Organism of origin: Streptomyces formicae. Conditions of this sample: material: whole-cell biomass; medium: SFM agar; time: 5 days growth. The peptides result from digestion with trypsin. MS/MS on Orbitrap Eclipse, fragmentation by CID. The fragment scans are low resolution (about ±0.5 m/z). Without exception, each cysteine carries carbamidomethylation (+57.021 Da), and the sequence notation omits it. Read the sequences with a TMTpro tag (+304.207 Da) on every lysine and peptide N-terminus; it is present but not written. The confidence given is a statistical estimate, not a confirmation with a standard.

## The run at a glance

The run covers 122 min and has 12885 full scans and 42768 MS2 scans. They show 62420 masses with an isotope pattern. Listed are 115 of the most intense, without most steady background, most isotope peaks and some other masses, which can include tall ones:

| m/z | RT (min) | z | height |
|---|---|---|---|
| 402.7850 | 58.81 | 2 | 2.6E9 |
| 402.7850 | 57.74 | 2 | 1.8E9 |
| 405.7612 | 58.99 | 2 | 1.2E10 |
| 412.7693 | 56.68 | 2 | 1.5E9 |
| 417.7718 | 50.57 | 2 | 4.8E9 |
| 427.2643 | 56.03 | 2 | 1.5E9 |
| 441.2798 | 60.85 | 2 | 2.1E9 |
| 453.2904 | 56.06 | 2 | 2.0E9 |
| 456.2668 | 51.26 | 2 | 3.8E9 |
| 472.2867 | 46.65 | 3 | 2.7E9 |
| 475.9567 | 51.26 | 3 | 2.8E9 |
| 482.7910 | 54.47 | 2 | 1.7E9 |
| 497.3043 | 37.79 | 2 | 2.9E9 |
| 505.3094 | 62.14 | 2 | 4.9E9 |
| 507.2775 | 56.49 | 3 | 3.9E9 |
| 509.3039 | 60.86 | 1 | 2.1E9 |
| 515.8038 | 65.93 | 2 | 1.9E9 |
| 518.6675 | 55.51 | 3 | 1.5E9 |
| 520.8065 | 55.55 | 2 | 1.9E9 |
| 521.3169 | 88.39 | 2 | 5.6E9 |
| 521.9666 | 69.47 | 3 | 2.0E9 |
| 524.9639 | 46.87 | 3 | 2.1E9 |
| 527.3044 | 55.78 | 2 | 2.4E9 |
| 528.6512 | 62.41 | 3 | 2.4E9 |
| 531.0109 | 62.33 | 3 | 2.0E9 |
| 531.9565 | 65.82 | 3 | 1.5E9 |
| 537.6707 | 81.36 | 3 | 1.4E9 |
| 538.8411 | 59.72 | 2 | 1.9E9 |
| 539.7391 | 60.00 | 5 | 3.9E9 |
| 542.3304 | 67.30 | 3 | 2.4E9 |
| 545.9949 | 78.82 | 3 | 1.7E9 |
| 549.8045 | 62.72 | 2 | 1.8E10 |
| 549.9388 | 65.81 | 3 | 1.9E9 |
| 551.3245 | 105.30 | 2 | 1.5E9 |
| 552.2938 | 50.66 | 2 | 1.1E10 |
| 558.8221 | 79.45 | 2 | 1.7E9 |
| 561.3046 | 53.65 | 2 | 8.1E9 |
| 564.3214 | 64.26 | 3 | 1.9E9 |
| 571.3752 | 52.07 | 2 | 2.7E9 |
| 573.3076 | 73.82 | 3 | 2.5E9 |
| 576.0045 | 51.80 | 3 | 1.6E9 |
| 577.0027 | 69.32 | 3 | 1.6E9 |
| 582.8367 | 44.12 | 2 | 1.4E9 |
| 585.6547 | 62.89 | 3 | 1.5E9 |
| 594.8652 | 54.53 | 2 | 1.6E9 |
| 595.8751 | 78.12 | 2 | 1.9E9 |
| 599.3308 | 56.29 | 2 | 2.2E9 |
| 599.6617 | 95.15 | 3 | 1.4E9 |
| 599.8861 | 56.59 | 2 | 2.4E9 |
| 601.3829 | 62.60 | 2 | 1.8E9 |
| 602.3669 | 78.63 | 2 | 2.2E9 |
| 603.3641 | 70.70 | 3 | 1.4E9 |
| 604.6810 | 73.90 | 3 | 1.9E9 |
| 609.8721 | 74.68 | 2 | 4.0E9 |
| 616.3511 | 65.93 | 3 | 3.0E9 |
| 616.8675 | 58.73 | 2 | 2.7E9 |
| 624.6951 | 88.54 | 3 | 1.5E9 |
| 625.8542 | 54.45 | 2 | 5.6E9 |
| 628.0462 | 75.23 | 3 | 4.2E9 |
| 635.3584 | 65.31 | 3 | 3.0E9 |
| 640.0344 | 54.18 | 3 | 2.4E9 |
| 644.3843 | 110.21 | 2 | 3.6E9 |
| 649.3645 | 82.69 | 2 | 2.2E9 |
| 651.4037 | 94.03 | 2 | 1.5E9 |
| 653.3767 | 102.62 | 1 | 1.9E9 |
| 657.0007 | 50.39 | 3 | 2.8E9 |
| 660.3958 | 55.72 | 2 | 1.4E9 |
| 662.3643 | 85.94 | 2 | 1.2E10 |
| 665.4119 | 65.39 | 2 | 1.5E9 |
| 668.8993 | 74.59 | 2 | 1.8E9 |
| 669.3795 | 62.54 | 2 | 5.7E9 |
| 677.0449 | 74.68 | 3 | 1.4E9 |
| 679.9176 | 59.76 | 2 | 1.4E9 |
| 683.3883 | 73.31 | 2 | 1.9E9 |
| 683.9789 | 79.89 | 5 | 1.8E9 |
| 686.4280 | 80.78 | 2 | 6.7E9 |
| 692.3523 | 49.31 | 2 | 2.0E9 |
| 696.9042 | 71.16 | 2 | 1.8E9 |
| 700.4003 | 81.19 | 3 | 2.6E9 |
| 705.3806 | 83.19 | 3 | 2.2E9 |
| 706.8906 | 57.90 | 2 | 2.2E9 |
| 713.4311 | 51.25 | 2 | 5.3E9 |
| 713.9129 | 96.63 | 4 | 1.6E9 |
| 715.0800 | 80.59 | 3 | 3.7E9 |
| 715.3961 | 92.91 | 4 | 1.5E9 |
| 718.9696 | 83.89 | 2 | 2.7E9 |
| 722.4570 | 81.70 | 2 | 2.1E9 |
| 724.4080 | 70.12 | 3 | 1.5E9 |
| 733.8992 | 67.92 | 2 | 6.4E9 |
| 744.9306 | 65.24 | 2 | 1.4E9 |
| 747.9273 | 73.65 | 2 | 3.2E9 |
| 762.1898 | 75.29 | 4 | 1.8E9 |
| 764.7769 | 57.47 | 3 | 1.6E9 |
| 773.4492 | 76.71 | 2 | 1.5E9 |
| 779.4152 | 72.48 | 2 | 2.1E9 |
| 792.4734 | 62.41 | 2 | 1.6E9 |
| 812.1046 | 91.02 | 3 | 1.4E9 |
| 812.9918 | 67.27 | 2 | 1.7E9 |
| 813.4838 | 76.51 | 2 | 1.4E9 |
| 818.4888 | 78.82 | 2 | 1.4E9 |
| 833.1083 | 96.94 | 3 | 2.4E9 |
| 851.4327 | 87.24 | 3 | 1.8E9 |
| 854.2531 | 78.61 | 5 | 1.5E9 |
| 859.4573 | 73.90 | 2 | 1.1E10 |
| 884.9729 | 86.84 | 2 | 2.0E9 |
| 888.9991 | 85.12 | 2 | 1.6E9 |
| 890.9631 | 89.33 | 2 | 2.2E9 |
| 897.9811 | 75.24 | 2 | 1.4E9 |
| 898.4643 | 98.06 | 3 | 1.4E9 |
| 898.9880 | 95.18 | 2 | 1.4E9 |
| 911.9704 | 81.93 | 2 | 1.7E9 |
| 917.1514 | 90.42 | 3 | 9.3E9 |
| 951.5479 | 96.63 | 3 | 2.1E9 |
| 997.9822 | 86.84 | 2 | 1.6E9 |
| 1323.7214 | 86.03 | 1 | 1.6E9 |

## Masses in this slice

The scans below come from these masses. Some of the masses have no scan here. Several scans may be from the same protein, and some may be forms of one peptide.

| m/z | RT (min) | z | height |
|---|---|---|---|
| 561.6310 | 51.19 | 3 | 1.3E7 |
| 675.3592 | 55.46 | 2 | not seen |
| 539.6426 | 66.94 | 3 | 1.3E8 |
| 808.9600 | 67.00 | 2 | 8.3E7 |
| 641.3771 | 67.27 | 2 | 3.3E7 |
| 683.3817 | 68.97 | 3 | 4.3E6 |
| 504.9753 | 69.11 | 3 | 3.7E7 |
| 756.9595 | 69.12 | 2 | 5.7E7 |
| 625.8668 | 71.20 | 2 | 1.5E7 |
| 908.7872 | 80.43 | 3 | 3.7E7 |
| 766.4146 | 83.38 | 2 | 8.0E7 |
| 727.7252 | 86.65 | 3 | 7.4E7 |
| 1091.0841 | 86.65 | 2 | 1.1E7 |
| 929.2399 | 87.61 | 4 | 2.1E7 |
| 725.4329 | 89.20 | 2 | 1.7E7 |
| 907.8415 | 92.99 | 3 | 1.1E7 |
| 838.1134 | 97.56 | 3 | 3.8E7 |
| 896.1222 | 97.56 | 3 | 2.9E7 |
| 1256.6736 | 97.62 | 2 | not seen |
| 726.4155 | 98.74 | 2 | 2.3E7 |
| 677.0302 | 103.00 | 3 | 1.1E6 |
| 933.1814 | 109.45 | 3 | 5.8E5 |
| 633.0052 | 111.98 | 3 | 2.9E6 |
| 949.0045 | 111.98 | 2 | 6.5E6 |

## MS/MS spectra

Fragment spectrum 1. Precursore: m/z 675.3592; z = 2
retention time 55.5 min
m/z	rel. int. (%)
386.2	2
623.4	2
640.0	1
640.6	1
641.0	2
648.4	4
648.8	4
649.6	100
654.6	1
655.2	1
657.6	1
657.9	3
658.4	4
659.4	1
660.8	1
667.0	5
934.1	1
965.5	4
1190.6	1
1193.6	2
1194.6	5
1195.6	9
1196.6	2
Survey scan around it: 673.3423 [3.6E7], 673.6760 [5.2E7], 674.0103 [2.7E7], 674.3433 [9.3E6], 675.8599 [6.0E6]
Annotated peaks: no ion series assigned
Sequences that fit: none found

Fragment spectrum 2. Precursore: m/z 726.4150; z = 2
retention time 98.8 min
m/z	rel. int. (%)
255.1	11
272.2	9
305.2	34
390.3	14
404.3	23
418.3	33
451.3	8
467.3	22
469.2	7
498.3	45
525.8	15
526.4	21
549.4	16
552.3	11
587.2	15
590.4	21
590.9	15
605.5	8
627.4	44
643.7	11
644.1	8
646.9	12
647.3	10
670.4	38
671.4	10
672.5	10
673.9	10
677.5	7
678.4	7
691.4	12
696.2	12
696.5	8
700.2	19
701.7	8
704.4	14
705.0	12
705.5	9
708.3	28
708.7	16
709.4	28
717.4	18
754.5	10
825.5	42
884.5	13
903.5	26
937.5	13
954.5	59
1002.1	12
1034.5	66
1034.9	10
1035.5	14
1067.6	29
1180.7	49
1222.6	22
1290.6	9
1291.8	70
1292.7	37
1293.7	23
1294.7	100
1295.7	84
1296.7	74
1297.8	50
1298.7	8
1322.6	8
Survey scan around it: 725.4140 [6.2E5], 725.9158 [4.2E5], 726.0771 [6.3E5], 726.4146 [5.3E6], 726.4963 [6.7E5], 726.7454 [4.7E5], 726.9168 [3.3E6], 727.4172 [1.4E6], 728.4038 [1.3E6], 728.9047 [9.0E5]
Annotated peaks: {"y2 +PR": 272.2, "y4 +LL": 498.3, "y5 +E": 627.4, "y7 +FE": 903.5, "y8 +M": 1034.5, "b1 +I": 418.3, "b2 +M": 549.4, "b3 +F": 696.5, "b4 +E": 825.5, "b5 +E": 954.5, "b6 +L": 1067.6, "b7 +L": 1180.7, "y2-17": 255.1, "a1": 390.3, "precursor-18^2": 717.4}
Sequences that fit:
1) IMFEELLPR 99%
From: Putative cytochrome P450 hydroxylase (KY5_2597, A0A291Q7Z9)

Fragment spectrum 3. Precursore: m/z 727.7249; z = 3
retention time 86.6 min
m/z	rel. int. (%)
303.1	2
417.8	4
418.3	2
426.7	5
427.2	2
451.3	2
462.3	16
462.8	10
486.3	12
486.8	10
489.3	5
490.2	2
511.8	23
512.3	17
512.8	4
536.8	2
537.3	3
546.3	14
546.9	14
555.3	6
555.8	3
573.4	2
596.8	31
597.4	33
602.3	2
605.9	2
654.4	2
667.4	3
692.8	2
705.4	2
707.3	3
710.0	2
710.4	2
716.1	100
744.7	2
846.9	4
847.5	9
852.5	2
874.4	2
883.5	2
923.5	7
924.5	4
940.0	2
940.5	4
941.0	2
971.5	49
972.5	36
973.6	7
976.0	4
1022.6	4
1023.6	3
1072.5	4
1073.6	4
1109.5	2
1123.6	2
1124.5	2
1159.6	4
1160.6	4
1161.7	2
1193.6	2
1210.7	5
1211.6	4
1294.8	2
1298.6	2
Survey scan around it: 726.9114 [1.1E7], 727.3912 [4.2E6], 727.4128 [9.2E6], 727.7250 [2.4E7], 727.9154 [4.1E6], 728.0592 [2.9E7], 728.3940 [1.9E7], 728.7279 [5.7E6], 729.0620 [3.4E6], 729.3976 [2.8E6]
Annotated peaks: {"y3 +AGR": 303.1, "y9": 971.5, "y9^2": 486.3, "y10 +T": 1072.5, "y10^2": 537.3, "y11 +S": 1159.6, "b4": 705.4, "b5 +F": 852.5, "b6 +A": 923.5, "b6^2": 462.3, "b7 +V": 1022.6, "b7^2": 511.8, "b9 +ST": 1210.7, "b9^2": 605.9, "b9-18^2": 596.8, "b6 M+1": 924.5, "y9 M+1": 972.5, "b7 M+1": 1023.6, "y11 M+1": 1160.6, "b9 M+1": 1211.6}
Sequences that fit:
1) AIDTFAVSTPGTNIWAGR 99%
From: Putative ion channel subunit (KY5_5152c, A0A291QED4)

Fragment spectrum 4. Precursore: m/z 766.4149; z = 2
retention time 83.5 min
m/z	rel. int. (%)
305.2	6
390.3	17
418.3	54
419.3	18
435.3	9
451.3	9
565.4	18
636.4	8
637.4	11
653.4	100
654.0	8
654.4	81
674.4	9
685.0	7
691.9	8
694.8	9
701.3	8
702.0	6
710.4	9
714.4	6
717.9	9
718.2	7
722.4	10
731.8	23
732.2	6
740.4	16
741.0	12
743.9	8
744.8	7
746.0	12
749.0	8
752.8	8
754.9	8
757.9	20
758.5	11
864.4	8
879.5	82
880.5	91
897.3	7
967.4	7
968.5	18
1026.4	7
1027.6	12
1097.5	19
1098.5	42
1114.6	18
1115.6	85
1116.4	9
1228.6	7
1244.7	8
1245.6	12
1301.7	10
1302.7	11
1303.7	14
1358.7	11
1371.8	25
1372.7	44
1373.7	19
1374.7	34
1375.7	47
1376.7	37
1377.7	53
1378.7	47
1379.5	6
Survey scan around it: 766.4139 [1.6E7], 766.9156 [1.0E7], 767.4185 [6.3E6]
Annotated peaks: {"y3 +PYR": 435.3, "y5 +FA": 653.4, "y8 +AQD": 967.4, "y9 +F": 1114.6, "b1 +I": 418.3, "b2 +F": 565.4, "b3 +A": 636.4, "b5 +QD": 879.5, "a1": 390.3, "b7 or y9-17": 1097.5, "b1 M+1": 419.3}
Sequences that fit:
1) IFAQDFAPYR 98%
From: Putative ion channel subunit (KY5_5152c, A0A291QED4)

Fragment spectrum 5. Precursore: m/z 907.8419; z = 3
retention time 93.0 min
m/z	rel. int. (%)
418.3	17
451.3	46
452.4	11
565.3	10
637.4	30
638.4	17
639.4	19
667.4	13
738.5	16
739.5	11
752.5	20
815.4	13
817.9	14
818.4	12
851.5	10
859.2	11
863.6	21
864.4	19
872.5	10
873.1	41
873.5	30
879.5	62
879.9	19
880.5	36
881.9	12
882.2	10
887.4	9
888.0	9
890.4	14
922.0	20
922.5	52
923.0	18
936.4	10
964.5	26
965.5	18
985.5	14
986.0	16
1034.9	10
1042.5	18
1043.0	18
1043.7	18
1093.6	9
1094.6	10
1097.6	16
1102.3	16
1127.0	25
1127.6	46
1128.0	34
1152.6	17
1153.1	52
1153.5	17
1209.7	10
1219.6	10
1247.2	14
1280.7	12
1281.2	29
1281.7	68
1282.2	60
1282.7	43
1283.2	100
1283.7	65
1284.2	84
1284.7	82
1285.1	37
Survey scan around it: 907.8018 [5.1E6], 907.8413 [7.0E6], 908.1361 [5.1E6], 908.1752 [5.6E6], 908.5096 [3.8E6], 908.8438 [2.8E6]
Annotated peaks: {"y1 +K": 451.3, "y3 +ST": 639.4, "y4 +L": 752.5, "y5 +V": 851.5, "y6 +L": 964.5, "y7 +E": 1093.6, "y13^2": 922.5, "y15^2 +QD": 1043.7, "y17^2 +FA": 1153.1, "b1 +I": 418.3, "b2 +F": 565.3, "b7": 1097.6, "b11^2": 815.4, "b12^2 +E": 879.9, "b13^2 +L": 936.4, "b14^2 +V": 986.0, "b15^2 +L": 1042.5, "b17-18^2": 1127.0, "y1 M+1": 452.4, "y6 M+1": 965.5}
Sequences that fit:
1) IFAQDFAPYRDELVLSTK 99%
From: Putative ion channel subunit (KY5_5152c, A0A291QED4)

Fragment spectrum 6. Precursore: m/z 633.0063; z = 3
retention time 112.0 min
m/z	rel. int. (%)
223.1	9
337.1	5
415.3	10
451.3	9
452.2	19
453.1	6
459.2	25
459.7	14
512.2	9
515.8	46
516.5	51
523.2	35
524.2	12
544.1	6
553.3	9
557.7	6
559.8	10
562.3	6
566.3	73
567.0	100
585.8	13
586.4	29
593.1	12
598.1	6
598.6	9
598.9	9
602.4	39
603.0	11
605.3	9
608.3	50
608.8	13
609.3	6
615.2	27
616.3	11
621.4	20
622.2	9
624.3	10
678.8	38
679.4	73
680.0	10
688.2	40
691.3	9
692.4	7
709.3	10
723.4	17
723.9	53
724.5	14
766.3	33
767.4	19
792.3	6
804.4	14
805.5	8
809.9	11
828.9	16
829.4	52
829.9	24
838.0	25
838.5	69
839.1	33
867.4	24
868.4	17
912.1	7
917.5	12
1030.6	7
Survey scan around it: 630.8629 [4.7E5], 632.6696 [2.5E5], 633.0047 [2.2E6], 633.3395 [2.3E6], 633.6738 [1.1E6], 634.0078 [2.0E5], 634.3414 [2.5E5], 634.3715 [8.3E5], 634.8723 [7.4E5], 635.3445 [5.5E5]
Annotated peaks: {"y2 +FG": 223.1, "y4 +GG": 337.1, "y5 +D": 452.2, "y6 +A": 523.2, "y8 +SV": 709.3, "y9 +G": 766.3, "y10 +T": 867.4, "b4": 804.4, "b5 +L": 917.5, "b6 +L": 1030.6, "b10^2": 688.2, "b11^2 +A": 723.9, "b13^2 +DG": 809.9, "b14^2 +G": 838.0, "b8-18^2": 585.8, "y5 M+1": 453.1, "y6 M+1": 524.2, "y9 M+1": 767.4, "b4 M+1": 805.5, "y10 M+1": 868.4}
Sequences that fit:
1) LAWELLTGSVADGGFG 90%
From: Alanine--tRNA ligase (alaS, A0A291Q3J4)

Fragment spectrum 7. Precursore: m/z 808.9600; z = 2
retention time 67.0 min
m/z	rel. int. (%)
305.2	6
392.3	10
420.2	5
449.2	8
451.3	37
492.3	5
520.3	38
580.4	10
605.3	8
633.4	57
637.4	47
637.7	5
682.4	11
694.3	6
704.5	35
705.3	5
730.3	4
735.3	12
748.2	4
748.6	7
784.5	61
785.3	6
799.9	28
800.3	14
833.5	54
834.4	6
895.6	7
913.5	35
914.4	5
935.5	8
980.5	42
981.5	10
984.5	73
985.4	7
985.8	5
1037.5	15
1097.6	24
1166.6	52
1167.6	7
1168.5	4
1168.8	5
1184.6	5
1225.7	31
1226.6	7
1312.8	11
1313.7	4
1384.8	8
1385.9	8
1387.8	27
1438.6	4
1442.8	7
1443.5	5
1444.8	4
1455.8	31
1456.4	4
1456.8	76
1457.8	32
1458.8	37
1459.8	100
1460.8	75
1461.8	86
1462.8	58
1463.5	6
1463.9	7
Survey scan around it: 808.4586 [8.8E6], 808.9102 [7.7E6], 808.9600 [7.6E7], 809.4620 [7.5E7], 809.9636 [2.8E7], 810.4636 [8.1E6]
Annotated peaks: {"y1 +K": 451.3, "y2 +E": 580.4, "y3 +G": 637.4, "y4 +F": 784.5, "y5 +E": 913.5, "y6 +A": 984.5, "y7 +I": 1097.6, "y9 +GA": 1225.7, "b1 +S": 392.3, "b2 +G": 449.2, "b3 +A": 520.3, "b4 +I": 633.4, "b5 +A": 704.5, "b6 +E": 833.5, "b7 +F": 980.5, "b8 +G": 1037.5, "b9 +E": 1166.6, "y5-18": 895.6, "a3": 492.3, "a4": 605.3, "precursor-18^2": 799.9, "b5 M+1": 705.3, "b6 M+1": 834.4, "y5 M+1": 914.4, "b7 M+1": 981.5, "y6 M+1": 985.4, "b9 M+1": 1167.6, "y9 M+1": 1226.6}
Sequences that fit:
1) SGAIAEFGEK 99%
From: Alanine--tRNA ligase (alaS, A0A291Q3J4)

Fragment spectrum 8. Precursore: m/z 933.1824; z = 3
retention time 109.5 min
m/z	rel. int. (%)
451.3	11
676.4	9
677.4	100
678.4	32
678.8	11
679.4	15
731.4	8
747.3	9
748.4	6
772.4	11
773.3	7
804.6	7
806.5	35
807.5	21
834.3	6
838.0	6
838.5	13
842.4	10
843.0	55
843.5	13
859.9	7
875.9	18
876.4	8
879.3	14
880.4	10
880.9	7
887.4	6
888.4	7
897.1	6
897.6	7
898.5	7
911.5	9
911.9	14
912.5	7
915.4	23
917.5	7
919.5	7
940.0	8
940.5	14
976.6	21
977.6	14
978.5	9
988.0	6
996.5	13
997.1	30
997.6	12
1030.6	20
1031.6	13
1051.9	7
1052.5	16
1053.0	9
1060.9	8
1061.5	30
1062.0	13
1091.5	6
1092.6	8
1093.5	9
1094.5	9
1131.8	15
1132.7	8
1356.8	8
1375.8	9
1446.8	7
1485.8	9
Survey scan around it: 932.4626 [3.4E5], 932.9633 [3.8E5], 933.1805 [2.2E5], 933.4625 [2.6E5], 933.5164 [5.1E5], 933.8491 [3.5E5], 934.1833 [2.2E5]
Relative to scan 6, the neutral mass is about 900.53 Da heavier. Recurring here: scan 6's b4, b5, b6 and b14^2.
Annotated peaks: {"y1 +K": 451.3, "y3 +PE": 677.4, "y4 +E": 806.5, "y5 +L": 919.5, "y6 +G": 976.6, "y18^2": 1062.0, "b4": 804.6, "b5 +L": 917.5, "b6 +L": 1030.6, "b7 +T": 1131.8, "b14^2": 838.0, "b15^2 +F": 911.9, "b16^2 +G": 940.0, "b17^2 +L": 996.5, "b18^2 +E": 1060.9, "b10-18": 1356.8, "y3 M+1": 678.4, "y4 M+1": 807.5, "y6 M+1": 977.6, "b6 M+1": 1031.6, "b7 M+1": 1132.7}
Sequences that fit:
1) LAWELLTGSVADGGFGLEPEK 99%
From: Alanine--tRNA ligase (alaS, A0A291Q3J4)

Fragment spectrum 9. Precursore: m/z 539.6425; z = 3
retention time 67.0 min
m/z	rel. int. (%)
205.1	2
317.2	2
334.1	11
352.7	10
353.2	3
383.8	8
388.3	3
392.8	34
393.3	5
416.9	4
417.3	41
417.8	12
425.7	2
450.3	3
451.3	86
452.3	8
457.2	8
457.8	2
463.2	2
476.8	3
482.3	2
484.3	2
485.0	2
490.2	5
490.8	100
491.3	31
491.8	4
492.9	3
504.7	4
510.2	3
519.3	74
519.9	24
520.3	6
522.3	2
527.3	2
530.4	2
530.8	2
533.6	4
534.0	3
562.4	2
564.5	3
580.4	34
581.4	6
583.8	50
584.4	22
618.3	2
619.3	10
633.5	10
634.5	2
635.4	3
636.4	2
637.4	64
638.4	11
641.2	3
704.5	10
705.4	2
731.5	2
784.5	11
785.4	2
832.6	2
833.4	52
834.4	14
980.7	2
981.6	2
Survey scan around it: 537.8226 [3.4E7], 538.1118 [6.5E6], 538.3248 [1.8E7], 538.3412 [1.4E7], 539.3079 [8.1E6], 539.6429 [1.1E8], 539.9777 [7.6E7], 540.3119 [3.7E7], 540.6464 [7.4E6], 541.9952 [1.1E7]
Same neutral mass as scan 7, in a different charge state and at about the same time. Shared peaks include scan 7's b3, b4, b5, b6, y1, y2, y3 and y4.
Annotated peaks: {"y1 +K": 451.3, "y2 +E": 580.4, "y3 +G": 637.4, "y4 +F": 784.5, "y4^2": 392.8, "y5^2 +E": 457.2, "b3 +SGA": 520.3, "b4 +I": 633.5, "b5 +A": 704.5, "b5^2": 352.7, "b6 +E": 833.4, "b6^2": 417.3, "b7^2 +F": 490.8, "b8^2 +G": 519.3, "b9^2 +E": 583.8, "y2-18": 562.4, "y3-18": 619.3, "y1 M+1": 452.3, "y2 M+1": 581.4, "b4 M+1": 634.5, "y3 M+1": 638.4, "b5 M+1": 705.4, "y4 M+1": 785.4, "b6 M+1": 834.4}
Sequences that fit:
1) SGAIAEFGEK 99%
From: Alanine--tRNA ligase (alaS, A0A291Q3J4)

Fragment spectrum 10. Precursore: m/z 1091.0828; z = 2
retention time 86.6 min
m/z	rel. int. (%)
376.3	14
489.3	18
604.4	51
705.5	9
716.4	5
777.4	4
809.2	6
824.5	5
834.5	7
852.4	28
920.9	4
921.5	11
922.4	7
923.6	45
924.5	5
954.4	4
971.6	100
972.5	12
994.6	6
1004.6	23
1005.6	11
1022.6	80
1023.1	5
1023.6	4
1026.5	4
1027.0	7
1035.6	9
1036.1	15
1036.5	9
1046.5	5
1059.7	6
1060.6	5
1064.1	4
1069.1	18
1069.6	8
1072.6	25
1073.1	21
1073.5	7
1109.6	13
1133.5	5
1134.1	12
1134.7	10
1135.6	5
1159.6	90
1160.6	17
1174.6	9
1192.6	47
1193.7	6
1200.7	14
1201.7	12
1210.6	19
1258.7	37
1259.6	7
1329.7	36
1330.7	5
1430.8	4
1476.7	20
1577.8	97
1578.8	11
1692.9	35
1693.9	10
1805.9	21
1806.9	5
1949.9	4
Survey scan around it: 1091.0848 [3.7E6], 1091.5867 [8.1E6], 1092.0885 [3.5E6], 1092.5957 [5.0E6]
The same neutral mass as scan 3, at another charge and at about the same time. Shared peaks include scan 3's b4, b5, b6, b7, b9, y9, y10 and y11.
Annotated peaks: {"y6": 716.4, "y9 +PGT": 971.6, "y10 +T": 1072.6, "y11 +S": 1159.6, "y12 +V": 1258.7, "y13 +A": 1329.7, "y14 +F": 1476.7, "y15 +T": 1577.8, "y17 +ID": 1805.9, "b1 +A": 376.3, "b3 +ID": 604.4, "b4 +T": 705.5, "b5 +F": 852.4, "b6 +A": 923.6, "b7 +V": 1022.6, "b8 +S": 1109.6, "b9 +T": 1210.6, "b16": 1949.9, "b5-18": 834.5, "b7-18": 1004.6, "b9-18": 1192.6, "a5": 824.5, "a7": 994.6, "y4 or b2": 489.3, "y16 or b14": 1692.9, "b6 M+1": 924.5, "y9 M+1": 972.5, "b7-18 M+1": 1005.6, "y11 M+1": 1160.6, "y12 M+1": 1259.6, "y13 M+1": 1330.7, "y15 M+1": 1578.8, "y17 M+1": 1806.9}
Sequences that fit:
1) AIDTFAVSTPGTNIWAGR 99%
From: Putative ion channel subunit (KY5_5152c, A0A291QED4)

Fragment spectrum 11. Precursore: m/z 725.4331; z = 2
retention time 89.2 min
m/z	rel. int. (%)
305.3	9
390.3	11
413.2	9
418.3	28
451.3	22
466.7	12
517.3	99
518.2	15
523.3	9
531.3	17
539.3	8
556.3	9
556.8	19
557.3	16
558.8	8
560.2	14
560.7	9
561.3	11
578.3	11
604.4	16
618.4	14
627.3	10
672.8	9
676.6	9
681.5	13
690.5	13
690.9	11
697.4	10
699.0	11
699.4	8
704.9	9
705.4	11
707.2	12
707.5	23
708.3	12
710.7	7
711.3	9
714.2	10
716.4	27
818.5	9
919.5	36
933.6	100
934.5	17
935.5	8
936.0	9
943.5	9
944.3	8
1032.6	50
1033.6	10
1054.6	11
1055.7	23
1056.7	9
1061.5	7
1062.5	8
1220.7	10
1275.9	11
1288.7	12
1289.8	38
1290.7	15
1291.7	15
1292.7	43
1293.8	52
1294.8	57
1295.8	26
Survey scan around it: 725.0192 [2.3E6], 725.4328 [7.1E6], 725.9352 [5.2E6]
Annotated peaks: {"y5": 517.3, "y9": 919.5, "y10 +L": 1032.6, "b1 +L": 418.3, "b2 +L": 531.3, "b3 +S": 618.4, "b4 +S": 705.4, "b5 +L": 818.5, "b6 +D": 933.6, "b10": 1275.9, "a1": 390.3, "precursor-18^2": 716.4, "y5 M+1": 518.2, "b6 M+1": 934.5, "y10 M+1": 1033.6}
Sequences that fit:
1) LLSSLDASLAR 99%
From: Putative ion channel subunit (KY5_5152c, A0A291QED4)

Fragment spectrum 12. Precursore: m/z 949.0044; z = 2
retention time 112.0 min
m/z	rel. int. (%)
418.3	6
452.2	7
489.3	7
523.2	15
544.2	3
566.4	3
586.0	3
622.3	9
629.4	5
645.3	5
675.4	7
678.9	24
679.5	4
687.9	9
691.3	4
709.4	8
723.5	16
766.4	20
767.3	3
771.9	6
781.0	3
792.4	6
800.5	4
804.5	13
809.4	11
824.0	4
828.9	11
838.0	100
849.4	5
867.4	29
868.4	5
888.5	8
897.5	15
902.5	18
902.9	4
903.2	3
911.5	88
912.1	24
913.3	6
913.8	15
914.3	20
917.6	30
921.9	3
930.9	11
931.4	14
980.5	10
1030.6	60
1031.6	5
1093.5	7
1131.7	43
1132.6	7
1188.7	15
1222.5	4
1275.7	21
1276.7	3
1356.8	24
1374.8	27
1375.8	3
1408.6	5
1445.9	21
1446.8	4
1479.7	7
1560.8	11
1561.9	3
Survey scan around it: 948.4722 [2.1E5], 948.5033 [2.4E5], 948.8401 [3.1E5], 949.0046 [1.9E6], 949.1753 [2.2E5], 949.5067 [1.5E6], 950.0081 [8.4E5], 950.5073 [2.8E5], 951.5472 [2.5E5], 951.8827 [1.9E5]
Same neutral mass as scan 6, in a different charge state and at about the same time. Shared peaks include that scan's b4, b5, b6, y5, y6, y8, y9 and y10.
Annotated peaks: {"y5": 452.2, "y6 +A": 523.2, "y7 +V": 622.3, "y8 +S": 709.4, "y9 +G": 766.4, "y10 +T": 867.4, "y11 +L": 980.5, "y12 +L": 1093.5, "y13 +E": 1222.5, "y14 +W": 1408.6, "y15 +A": 1479.7, "b1 +L": 418.3, "b2 +A": 489.3, "b3 +W": 675.4, "b4 +E": 804.5, "b5 +L": 917.6, "b6 +L": 1030.6, "b7 +T": 1131.7, "b8 +G": 1188.7, "b9 +S": 1275.7, "b10 +V": 1374.8, "b11 +A": 1445.9, "b12 +D": 1560.8, "y8-18": 691.3, "y10-18": 849.4, "b10-18": 1356.8, "y9 M+1": 767.3, "y10 M+1": 868.4, "b6 M+1": 1031.6, "b7 M+1": 1132.6, "b9 M+1": 1276.7, "b10 M+1": 1375.8, "b11 M+1": 1446.8, "b12 M+1": 1561.9}
Sequences that fit:
1) LAWELLTGSVADGGFG 99%
From: Alanine--tRNA ligase (alaS, A0A291Q3J4)

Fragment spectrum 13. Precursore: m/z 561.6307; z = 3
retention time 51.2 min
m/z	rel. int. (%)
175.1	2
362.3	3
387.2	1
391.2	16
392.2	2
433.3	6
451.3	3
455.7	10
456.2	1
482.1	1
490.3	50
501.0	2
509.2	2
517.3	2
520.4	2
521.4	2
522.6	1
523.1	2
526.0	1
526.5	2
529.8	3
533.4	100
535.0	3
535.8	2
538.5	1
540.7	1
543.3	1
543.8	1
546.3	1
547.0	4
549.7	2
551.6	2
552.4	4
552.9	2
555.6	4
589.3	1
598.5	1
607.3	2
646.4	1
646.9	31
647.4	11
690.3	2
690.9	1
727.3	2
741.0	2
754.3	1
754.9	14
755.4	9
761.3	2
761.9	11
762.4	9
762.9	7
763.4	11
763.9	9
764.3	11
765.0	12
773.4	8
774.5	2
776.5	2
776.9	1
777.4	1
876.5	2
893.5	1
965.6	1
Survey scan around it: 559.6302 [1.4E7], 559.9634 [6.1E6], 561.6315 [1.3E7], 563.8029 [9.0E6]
Annotated peaks: {"y1 +R": 175.1, "y3 +SE": 391.2, "y7": 773.4, "b4": 607.3, "b6^2 +FR": 455.7, "b11^2": 690.3, "b12^2 +E": 754.9, "y9-18^2": 529.8, "y7 M+1": 774.5}
Sequences that fit:
1) SGASFRPLGDSER 99%
From: Nudix hydrolase domain-containing protein (KY5_7331c, A0A291QKW1)

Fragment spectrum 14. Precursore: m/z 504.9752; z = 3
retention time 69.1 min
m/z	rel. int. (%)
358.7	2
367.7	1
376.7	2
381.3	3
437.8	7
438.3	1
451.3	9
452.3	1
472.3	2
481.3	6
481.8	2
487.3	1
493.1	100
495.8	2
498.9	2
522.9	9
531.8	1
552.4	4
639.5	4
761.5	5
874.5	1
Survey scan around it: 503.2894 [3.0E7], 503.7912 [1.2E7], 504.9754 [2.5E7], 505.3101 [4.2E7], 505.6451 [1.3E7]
Against scan 5, this peptide measures about 1208.60 Da lighter. The peaks in common include that scan's y1 and y3. Shifted by that mass, divided by the ion's charge: scan 5's b14^2 to 381.3 (b4^2 here), b15^2 to 437.8 (b5^2 here).
Annotated peaks: {"y1 +K": 451.3, "y2 +T": 552.4, "y3 +S": 639.5, "y4^2 +L": 376.7, "b4": 761.5, "b4^2": 381.3, "b5^2 +L": 437.8, "b6^2 +S": 481.3, "b7-18^2": 522.9, "y1 M+1": 452.3}
Sequences that fit:
1) DELVLSTK 90%
From: Putative ion channel subunit (KY5_5152c, A0A291QED4)

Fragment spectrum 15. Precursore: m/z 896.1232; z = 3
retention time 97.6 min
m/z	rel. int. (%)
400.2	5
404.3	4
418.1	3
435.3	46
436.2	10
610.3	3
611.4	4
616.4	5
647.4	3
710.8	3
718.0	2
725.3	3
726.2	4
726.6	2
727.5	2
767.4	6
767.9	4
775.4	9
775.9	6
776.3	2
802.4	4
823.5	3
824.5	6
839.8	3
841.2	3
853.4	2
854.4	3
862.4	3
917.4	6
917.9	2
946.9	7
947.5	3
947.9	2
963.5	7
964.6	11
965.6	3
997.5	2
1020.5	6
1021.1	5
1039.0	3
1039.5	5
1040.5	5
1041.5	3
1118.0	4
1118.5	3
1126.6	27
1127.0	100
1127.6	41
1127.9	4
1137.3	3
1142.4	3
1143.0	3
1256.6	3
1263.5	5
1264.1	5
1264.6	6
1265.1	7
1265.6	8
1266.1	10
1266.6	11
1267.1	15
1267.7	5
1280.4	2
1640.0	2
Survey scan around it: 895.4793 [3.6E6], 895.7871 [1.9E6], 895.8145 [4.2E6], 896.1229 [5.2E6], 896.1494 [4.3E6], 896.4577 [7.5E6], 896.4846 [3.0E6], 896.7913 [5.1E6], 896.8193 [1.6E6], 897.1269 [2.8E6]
Annotated peaks: {"y3 +PYR": 435.3, "y5 +PD": 647.4, "y19^2": 1142.4, "b1 +V": 404.3, "b3 +VL": 616.4, "b4 +W": 802.4, "b10^2": 718.0, "b11^2 +D": 775.4, "b14^2 +EDV": 946.9, "b17^2 +FPD": 1127.0, "b19^2 +PY": 1256.6, "y3 M+1": 436.2}
Sequences that fit:
1) VVLWFASGNRDEDVFPDPYR 95%
From: Putative cytochrome P450 hydroxylase (KY5_2597, A0A291Q7Z9)

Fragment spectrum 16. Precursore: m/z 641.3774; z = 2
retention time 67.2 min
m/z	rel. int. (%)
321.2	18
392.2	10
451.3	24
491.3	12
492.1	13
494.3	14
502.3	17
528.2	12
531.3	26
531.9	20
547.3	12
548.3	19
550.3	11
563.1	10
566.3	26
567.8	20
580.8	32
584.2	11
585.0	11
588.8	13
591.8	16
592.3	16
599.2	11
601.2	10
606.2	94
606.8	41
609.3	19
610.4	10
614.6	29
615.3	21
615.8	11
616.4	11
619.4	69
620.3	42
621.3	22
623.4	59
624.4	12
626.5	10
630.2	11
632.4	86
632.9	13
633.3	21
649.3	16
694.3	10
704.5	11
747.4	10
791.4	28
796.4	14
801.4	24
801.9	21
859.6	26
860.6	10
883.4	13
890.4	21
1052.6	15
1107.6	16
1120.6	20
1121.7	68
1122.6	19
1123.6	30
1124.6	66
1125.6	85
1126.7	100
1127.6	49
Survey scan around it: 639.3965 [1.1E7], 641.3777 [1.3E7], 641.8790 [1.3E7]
Annotated peaks: {"y7": 791.4, "y8 +V": 890.4, "b1 +S": 392.2, "b2 +V": 491.3, "b3 +G": 548.3, "b4 +T": 649.3, "b6 +PL": 859.6, "b8 +FT": 1107.6, "precursor-18^2": 632.4, "b6 M+1": 860.6}
Sequences that fit:
1) SVGTPLFTR 90%
From: Putative transcriptional regulator, LysR family (KY5_2500, A0A291Q7J1)

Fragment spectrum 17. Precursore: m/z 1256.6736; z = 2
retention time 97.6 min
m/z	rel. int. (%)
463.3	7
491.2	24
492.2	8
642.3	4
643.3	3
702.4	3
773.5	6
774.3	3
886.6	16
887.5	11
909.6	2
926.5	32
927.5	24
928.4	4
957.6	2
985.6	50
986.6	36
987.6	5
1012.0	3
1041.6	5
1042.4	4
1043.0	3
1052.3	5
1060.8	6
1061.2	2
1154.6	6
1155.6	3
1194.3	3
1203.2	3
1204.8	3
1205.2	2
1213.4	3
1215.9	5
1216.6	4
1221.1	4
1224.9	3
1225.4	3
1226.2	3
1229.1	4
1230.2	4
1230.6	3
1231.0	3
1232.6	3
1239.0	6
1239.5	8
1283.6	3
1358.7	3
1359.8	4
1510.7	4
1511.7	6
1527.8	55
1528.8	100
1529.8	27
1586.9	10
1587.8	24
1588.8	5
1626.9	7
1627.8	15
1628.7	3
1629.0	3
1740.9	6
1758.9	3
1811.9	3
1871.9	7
Annotated peaks: {"y8": 926.5, "y9 +D": 1041.6, "y10 +I": 1154.6, "y11 +E": 1283.6, "y13 +PF": 1527.8, "b1 +W": 491.2, "b3 +PN": 702.4, "b4 +A": 773.5, "b5 +L": 886.6, "b6 +V": 985.6, "b9 +PFE": 1358.7, "b11 +ID": 1586.9, "y8-17": 909.6, "y13-17": 1510.7, "b13-17": 1740.9, "a1": 463.3, "a6": 957.6, "b1 M+1": 492.2, "b4 M+1": 774.3, "b5 M+1": 887.5, "y8 M+1": 927.5, "b6 M+1": 986.6, "y10 M+1": 1155.6}
Sequences that fit:
1) WPNALVPFEIDGNLPNQQR 90%
From: Putative sialidase (KY5_7050c, A0A291QKH3)

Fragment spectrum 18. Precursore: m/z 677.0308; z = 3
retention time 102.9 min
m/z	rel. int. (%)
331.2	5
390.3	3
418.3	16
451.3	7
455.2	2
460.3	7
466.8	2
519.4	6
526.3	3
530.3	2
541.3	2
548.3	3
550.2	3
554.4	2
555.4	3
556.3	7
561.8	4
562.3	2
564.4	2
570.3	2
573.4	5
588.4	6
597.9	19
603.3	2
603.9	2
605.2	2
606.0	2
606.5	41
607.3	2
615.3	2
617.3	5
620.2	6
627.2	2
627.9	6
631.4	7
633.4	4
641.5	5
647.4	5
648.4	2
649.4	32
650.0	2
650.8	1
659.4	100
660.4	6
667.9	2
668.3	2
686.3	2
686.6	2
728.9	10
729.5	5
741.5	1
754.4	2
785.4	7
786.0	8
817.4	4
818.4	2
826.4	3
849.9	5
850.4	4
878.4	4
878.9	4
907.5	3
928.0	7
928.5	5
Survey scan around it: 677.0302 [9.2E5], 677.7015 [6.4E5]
Annotated peaks: {"y3 +GVR": 331.2, "y4 +E": 460.3, "y5 +L": 573.4, "y7 +ML": 817.4, "b5": 826.4, "b8^2 +WSL": 606.5, "b10^2 +ML": 728.9, "b8-18^2": 597.9, "y7 M+1": 818.4}
Sequences that fit:
1) ETYGAWSLMLLEGVR 90%
From: Putative transmembrane protein (KY5_6390c, A0A291QIM0)

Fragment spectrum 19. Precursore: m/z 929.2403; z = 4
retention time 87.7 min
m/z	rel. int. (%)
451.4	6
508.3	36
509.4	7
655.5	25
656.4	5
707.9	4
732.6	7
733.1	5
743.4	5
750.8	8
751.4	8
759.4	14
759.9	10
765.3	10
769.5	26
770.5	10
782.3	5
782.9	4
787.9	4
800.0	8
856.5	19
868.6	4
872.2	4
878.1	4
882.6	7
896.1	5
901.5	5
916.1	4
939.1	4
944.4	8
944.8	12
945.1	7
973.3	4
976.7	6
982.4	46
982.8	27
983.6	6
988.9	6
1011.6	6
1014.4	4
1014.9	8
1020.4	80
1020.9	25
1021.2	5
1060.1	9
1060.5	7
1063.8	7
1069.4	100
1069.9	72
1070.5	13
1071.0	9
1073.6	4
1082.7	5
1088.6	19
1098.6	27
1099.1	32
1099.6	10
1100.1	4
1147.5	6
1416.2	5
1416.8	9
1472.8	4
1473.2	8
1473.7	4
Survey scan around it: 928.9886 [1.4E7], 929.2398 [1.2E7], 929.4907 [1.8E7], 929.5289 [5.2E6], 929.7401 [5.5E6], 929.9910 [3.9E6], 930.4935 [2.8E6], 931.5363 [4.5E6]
Annotated peaks: {"y1 +K": 451.4, "y2 +G": 508.3, "y3 +F": 655.5, "y4 +N": 769.5, "y5 +L": 882.6, "y6 +E": 1011.6, "y7 +A": 1082.7, "b7": 1063.8, "b16^2": 1069.9, "b17^2 +G": 1098.6, "b18^3 +P": 765.3, "b24^2": 1416.2, "b24^3": 944.8, "b25^2 +L": 1472.8, "b25^3": 982.4, "b26^3 +N": 1020.4, "b27^3 +F": 1069.4, "b28^3 +G": 1088.6, "y12^2 or b18-18^3": 759.4, "y2 M+1": 509.4, "y3 M+1": 656.4, "y4 M+1": 770.5}
Sequences that fit:
1) RAFDLGVTHFDLANNYGPPPGSAELNFGK as its M+1 isotope 95%
From: Putative ion channel subunit (KY5_5152c, A0A291QED4)

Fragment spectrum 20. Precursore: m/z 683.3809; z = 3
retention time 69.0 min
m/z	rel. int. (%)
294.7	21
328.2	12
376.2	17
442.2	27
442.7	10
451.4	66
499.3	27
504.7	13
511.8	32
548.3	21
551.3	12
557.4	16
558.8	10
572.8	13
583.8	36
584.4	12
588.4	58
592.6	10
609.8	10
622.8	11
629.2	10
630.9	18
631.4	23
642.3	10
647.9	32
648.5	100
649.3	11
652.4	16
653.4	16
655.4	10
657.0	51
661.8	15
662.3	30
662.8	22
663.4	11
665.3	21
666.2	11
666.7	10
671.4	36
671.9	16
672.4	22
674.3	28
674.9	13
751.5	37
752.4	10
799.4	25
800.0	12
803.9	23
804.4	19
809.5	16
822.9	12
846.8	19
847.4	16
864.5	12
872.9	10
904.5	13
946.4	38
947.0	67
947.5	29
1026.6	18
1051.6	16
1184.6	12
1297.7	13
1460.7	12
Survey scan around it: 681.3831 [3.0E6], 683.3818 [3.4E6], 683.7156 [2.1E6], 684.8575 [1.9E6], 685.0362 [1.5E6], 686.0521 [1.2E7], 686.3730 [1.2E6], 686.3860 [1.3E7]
Annotated peaks: {"y1 +K": 451.4, "y2 +H": 588.4, "y2^2": 294.7, "y3 +Y": 751.5, "y4 +L": 864.5, "y6^2 +SA": 511.8, "y9^2 +GTD": 648.5, "y12^2 +FTT": 822.9, "b2 +VF": 551.3, "b3 +T": 652.4, "b7": 1026.6, "b8^2 +S": 557.4, "b9 +A": 1184.6, "b10 +L": 1297.7, "b11 +Y": 1460.7, "b12^2 +H": 799.4, "b9-18^2": 583.8, "a1 or y3^2": 376.2, "y3 M+1": 752.4}
Sequences that fit:
1) VFTTGTDSALYHK 99%
From: Putative sialidase (KY5_7050c, A0A291QKH3)

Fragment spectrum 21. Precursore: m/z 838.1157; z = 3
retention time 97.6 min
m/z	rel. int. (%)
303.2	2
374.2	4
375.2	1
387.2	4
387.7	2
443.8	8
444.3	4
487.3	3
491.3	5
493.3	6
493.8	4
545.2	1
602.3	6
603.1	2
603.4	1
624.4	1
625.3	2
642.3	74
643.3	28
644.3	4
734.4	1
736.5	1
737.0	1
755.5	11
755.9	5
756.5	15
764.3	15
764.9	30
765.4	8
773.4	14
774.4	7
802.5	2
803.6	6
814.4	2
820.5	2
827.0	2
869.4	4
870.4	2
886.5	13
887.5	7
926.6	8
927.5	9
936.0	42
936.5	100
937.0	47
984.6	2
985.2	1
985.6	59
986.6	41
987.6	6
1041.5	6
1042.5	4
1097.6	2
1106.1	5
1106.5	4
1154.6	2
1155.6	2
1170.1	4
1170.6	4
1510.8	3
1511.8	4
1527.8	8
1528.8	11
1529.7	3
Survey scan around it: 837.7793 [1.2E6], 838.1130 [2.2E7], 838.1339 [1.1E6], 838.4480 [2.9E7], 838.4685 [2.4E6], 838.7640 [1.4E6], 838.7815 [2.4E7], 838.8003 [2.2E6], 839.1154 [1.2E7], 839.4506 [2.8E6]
Same neutral mass as scan 17, in a different charge state and at about the same time. The peaks in common include that scan's b1, b4, b5, b6, y8, y10 and y13.
Annotated peaks: {"y2 +QR": 303.2, "y5 +PNQ": 642.3, "y6 +L": 755.5, "y7 +N": 869.4, "y8 +G": 926.6, "y10 +ID": 1154.6, "y13 +PFE": 1527.8, "y13^2": 764.9, "b1 +W": 491.3, "b4 +PNA": 773.4, "b5 +L": 886.5, "b6 +V": 985.6, "b14^2": 936.5, "b15^2 +P": 984.6, "y5-18": 624.4, "y5-17": 625.3, "y13-17": 1510.8, "b4-17": 756.5, "y5 M+1": 643.3, "b4 M+1": 774.4, "y7 M+1": 870.4, "b5 M+1": 887.5, "b6 M+1": 986.6}
Sequences that fit:
1) WPNALVPFEIDGNLPNQQR 99%
From: Putative sialidase (KY5_7050c, A0A291QKH3)

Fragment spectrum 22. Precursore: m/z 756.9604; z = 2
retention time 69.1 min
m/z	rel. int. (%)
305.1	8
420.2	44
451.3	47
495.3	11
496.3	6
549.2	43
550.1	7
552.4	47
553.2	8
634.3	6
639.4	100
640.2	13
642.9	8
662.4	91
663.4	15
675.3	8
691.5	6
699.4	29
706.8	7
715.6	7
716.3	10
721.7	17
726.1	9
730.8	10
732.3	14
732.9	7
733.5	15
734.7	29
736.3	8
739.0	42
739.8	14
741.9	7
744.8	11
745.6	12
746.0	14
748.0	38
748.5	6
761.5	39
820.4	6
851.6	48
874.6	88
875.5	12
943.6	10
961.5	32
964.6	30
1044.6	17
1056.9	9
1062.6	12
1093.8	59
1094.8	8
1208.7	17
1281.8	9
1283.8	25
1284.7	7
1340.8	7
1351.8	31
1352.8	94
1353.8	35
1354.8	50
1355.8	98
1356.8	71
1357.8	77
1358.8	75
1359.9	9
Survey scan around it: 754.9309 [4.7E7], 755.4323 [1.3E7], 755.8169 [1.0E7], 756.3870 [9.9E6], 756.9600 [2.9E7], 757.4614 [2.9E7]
The same neutral mass as scan 14, at another charge and at about the same time. Shared peaks include that scan's b4, y1, y2 and y3.
Annotated peaks: {"y1 +K": 451.3, "y2 +T": 552.4, "y3 +S": 639.4, "y5 +VL": 851.6, "y6 +L": 964.6, "y7 +E": 1093.8, "b1 +D": 420.2, "b2 +E": 549.2, "b3 +L": 662.4, "b4 +V": 761.5, "b5 +L": 874.6, "b6 +S": 961.5, "b7 +T": 1062.6, "b6-18": 943.6, "b7-18": 1044.6, "a3": 634.3, "a4": 733.5, "precursor-18^2": 748.0, "b2 M+1": 550.1, "y2 M+1": 553.2, "y3 M+1": 640.2, "b3 M+1": 663.4, "b5 M+1": 875.5, "y7 M+1": 1094.8}
Sequences that fit:
1) DELVLSTK 99%
From: Putative ion channel subunit (KY5_5152c, A0A291QED4)

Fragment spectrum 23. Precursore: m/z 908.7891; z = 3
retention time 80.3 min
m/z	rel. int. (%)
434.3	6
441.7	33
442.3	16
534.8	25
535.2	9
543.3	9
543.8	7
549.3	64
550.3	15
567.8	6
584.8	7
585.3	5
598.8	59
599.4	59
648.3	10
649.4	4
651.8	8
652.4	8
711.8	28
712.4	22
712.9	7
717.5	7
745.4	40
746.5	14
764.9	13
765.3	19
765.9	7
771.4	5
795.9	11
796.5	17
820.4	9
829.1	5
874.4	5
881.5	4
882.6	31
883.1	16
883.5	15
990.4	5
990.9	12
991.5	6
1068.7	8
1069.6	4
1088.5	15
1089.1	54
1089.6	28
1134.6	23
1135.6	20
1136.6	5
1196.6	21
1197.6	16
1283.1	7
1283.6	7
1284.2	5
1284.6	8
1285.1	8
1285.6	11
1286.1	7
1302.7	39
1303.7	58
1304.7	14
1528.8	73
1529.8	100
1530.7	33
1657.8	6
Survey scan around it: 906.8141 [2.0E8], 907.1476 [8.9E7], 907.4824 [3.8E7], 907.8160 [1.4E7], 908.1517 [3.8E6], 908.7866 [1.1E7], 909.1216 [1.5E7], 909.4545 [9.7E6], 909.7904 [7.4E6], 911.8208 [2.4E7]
Annotated peaks: {"y10": 1134.6, "y10^2": 567.8, "y12 +PA": 1302.7, "y12^2": 651.8, "y14 +PE": 1528.8, "y14^2": 765.3, "y15^2 +Q": 829.1, "y17^2 +HW": 990.9, "y19^2 +PV": 1088.5, "b1 +E": 434.3, "b2 +D": 549.3, "b4 +PV": 745.4, "b5 +H": 882.6, "b5^2": 441.7, "b6 +W": 1068.7, "b6^2": 534.8, "b7 +Q": 1196.6, "b7^2": 598.8, "b9^2 +PE": 711.8, "b11^2 +PA": 795.9, "a4": 717.5, "b2 M+1": 550.3, "b4 M+1": 746.5, "b6 M+1": 1069.6, "y10 M+1": 1135.6, "b7 M+1": 1197.6}
Sequences that fit:
1) EDPVHWQPEPAPNSGFWAVTR 90%
From: Putative cytochrome P450 hydroxylase (KY5_2597, A0A291Q7Z9)

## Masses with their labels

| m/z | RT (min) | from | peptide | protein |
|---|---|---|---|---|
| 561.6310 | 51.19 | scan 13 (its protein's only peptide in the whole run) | SGASFRPLGDSER | Nudix hydrolase domain-containing protein (A0A291QKW1) (rests on one peptide) |
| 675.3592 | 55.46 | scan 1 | unlabelled | - |
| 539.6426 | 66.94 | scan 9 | SGAIAEFGEK | alaS |
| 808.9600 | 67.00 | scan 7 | SGAIAEFGEK | alaS |
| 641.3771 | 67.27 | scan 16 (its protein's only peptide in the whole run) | SVGTPLFTR | Putative transcriptional regulator, LysR family (A0A291Q7J1) (rests on one peptide) |
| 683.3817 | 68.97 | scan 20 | VFTTGTDSALYHK | Putative sialidase (A0A291QKH3) |
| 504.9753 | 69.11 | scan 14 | DELVLSTK | Putative ion channel subunit (A0A291QED4) |
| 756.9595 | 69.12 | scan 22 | DELVLSTK | Putative ion channel subunit (A0A291QED4) |
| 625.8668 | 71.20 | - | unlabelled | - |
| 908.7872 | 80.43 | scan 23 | EDPVHWQPEPAPNSGFWAVTR | Putative cytochrome P450 hydroxylase (A0A291Q7Z9) |
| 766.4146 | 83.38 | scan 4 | IFAQDFAPYR | Putative ion channel subunit (A0A291QED4) |
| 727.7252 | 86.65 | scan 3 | AIDTFAVSTPGTNIWAGR | Putative ion channel subunit (A0A291QED4) |
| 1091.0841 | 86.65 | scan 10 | AIDTFAVSTPGTNIWAGR | Putative ion channel subunit (A0A291QED4) |
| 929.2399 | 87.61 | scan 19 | RAFDLGVTHFDLANNYGPPPGSAELNFGK as its M+1 isotope | Putative ion channel subunit (A0A291QED4) |
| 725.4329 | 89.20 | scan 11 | LLSSLDASLAR | Putative ion channel subunit (A0A291QED4) |
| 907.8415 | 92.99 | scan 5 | IFAQDFAPYRDELVLSTK | Putative ion channel subunit (A0A291QED4) |
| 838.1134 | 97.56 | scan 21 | WPNALVPFEIDGNLPNQQR | Putative sialidase (A0A291QKH3) |
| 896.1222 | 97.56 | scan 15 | VVLWFASGNRDEDVFPDPYR | Putative cytochrome P450 hydroxylase (A0A291Q7Z9) |
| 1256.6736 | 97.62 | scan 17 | WPNALVPFEIDGNLPNQQR | Putative sialidase (A0A291QKH3) |
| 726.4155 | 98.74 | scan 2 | IMFEELLPR | Putative cytochrome P450 hydroxylase (A0A291Q7Z9) |
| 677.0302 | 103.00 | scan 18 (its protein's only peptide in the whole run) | ETYGAWSLMLLEGVR | Putative transmembrane protein (A0A291QIM0) (rests on one peptide) |
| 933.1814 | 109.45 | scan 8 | LAWELLTGSVADGGFGLEPEK | alaS |
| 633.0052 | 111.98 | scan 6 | LAWELLTGSVADGGFG | alaS |
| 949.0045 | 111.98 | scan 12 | LAWELLTGSVADGGFG | alaS |

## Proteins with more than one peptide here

- Scans 2, 15 and 23: 3 peptides of Putative cytochrome P450 hydroxylase (KY5_2597, A0A291Q7Z9). These scans cover residues 39-59, 333-352 and 385-393 of its 424 residues.
- Scans 3, 4, 5, 10, 11, 14, 19 and 22: 6 peptides of Putative ion channel subunit (KY5_5152c, A0A291QED4). These scans cover residues 65-111, 130-140 and 337-354 of its 355 residues.
- Scans 6, 7, 8, 9 and 12: 3 peptides of Alanine--tRNA ligase (alaS, A0A291Q3J4). These scans cover residues 103-123 and 648-657 of its 889 residues.
- Scans 17, 20 and 21: 2 peptides of Putative sialidase (KY5_7050c, A0A291QKH3). These scans cover residues 89-107 and 288-300 of its 620 residues.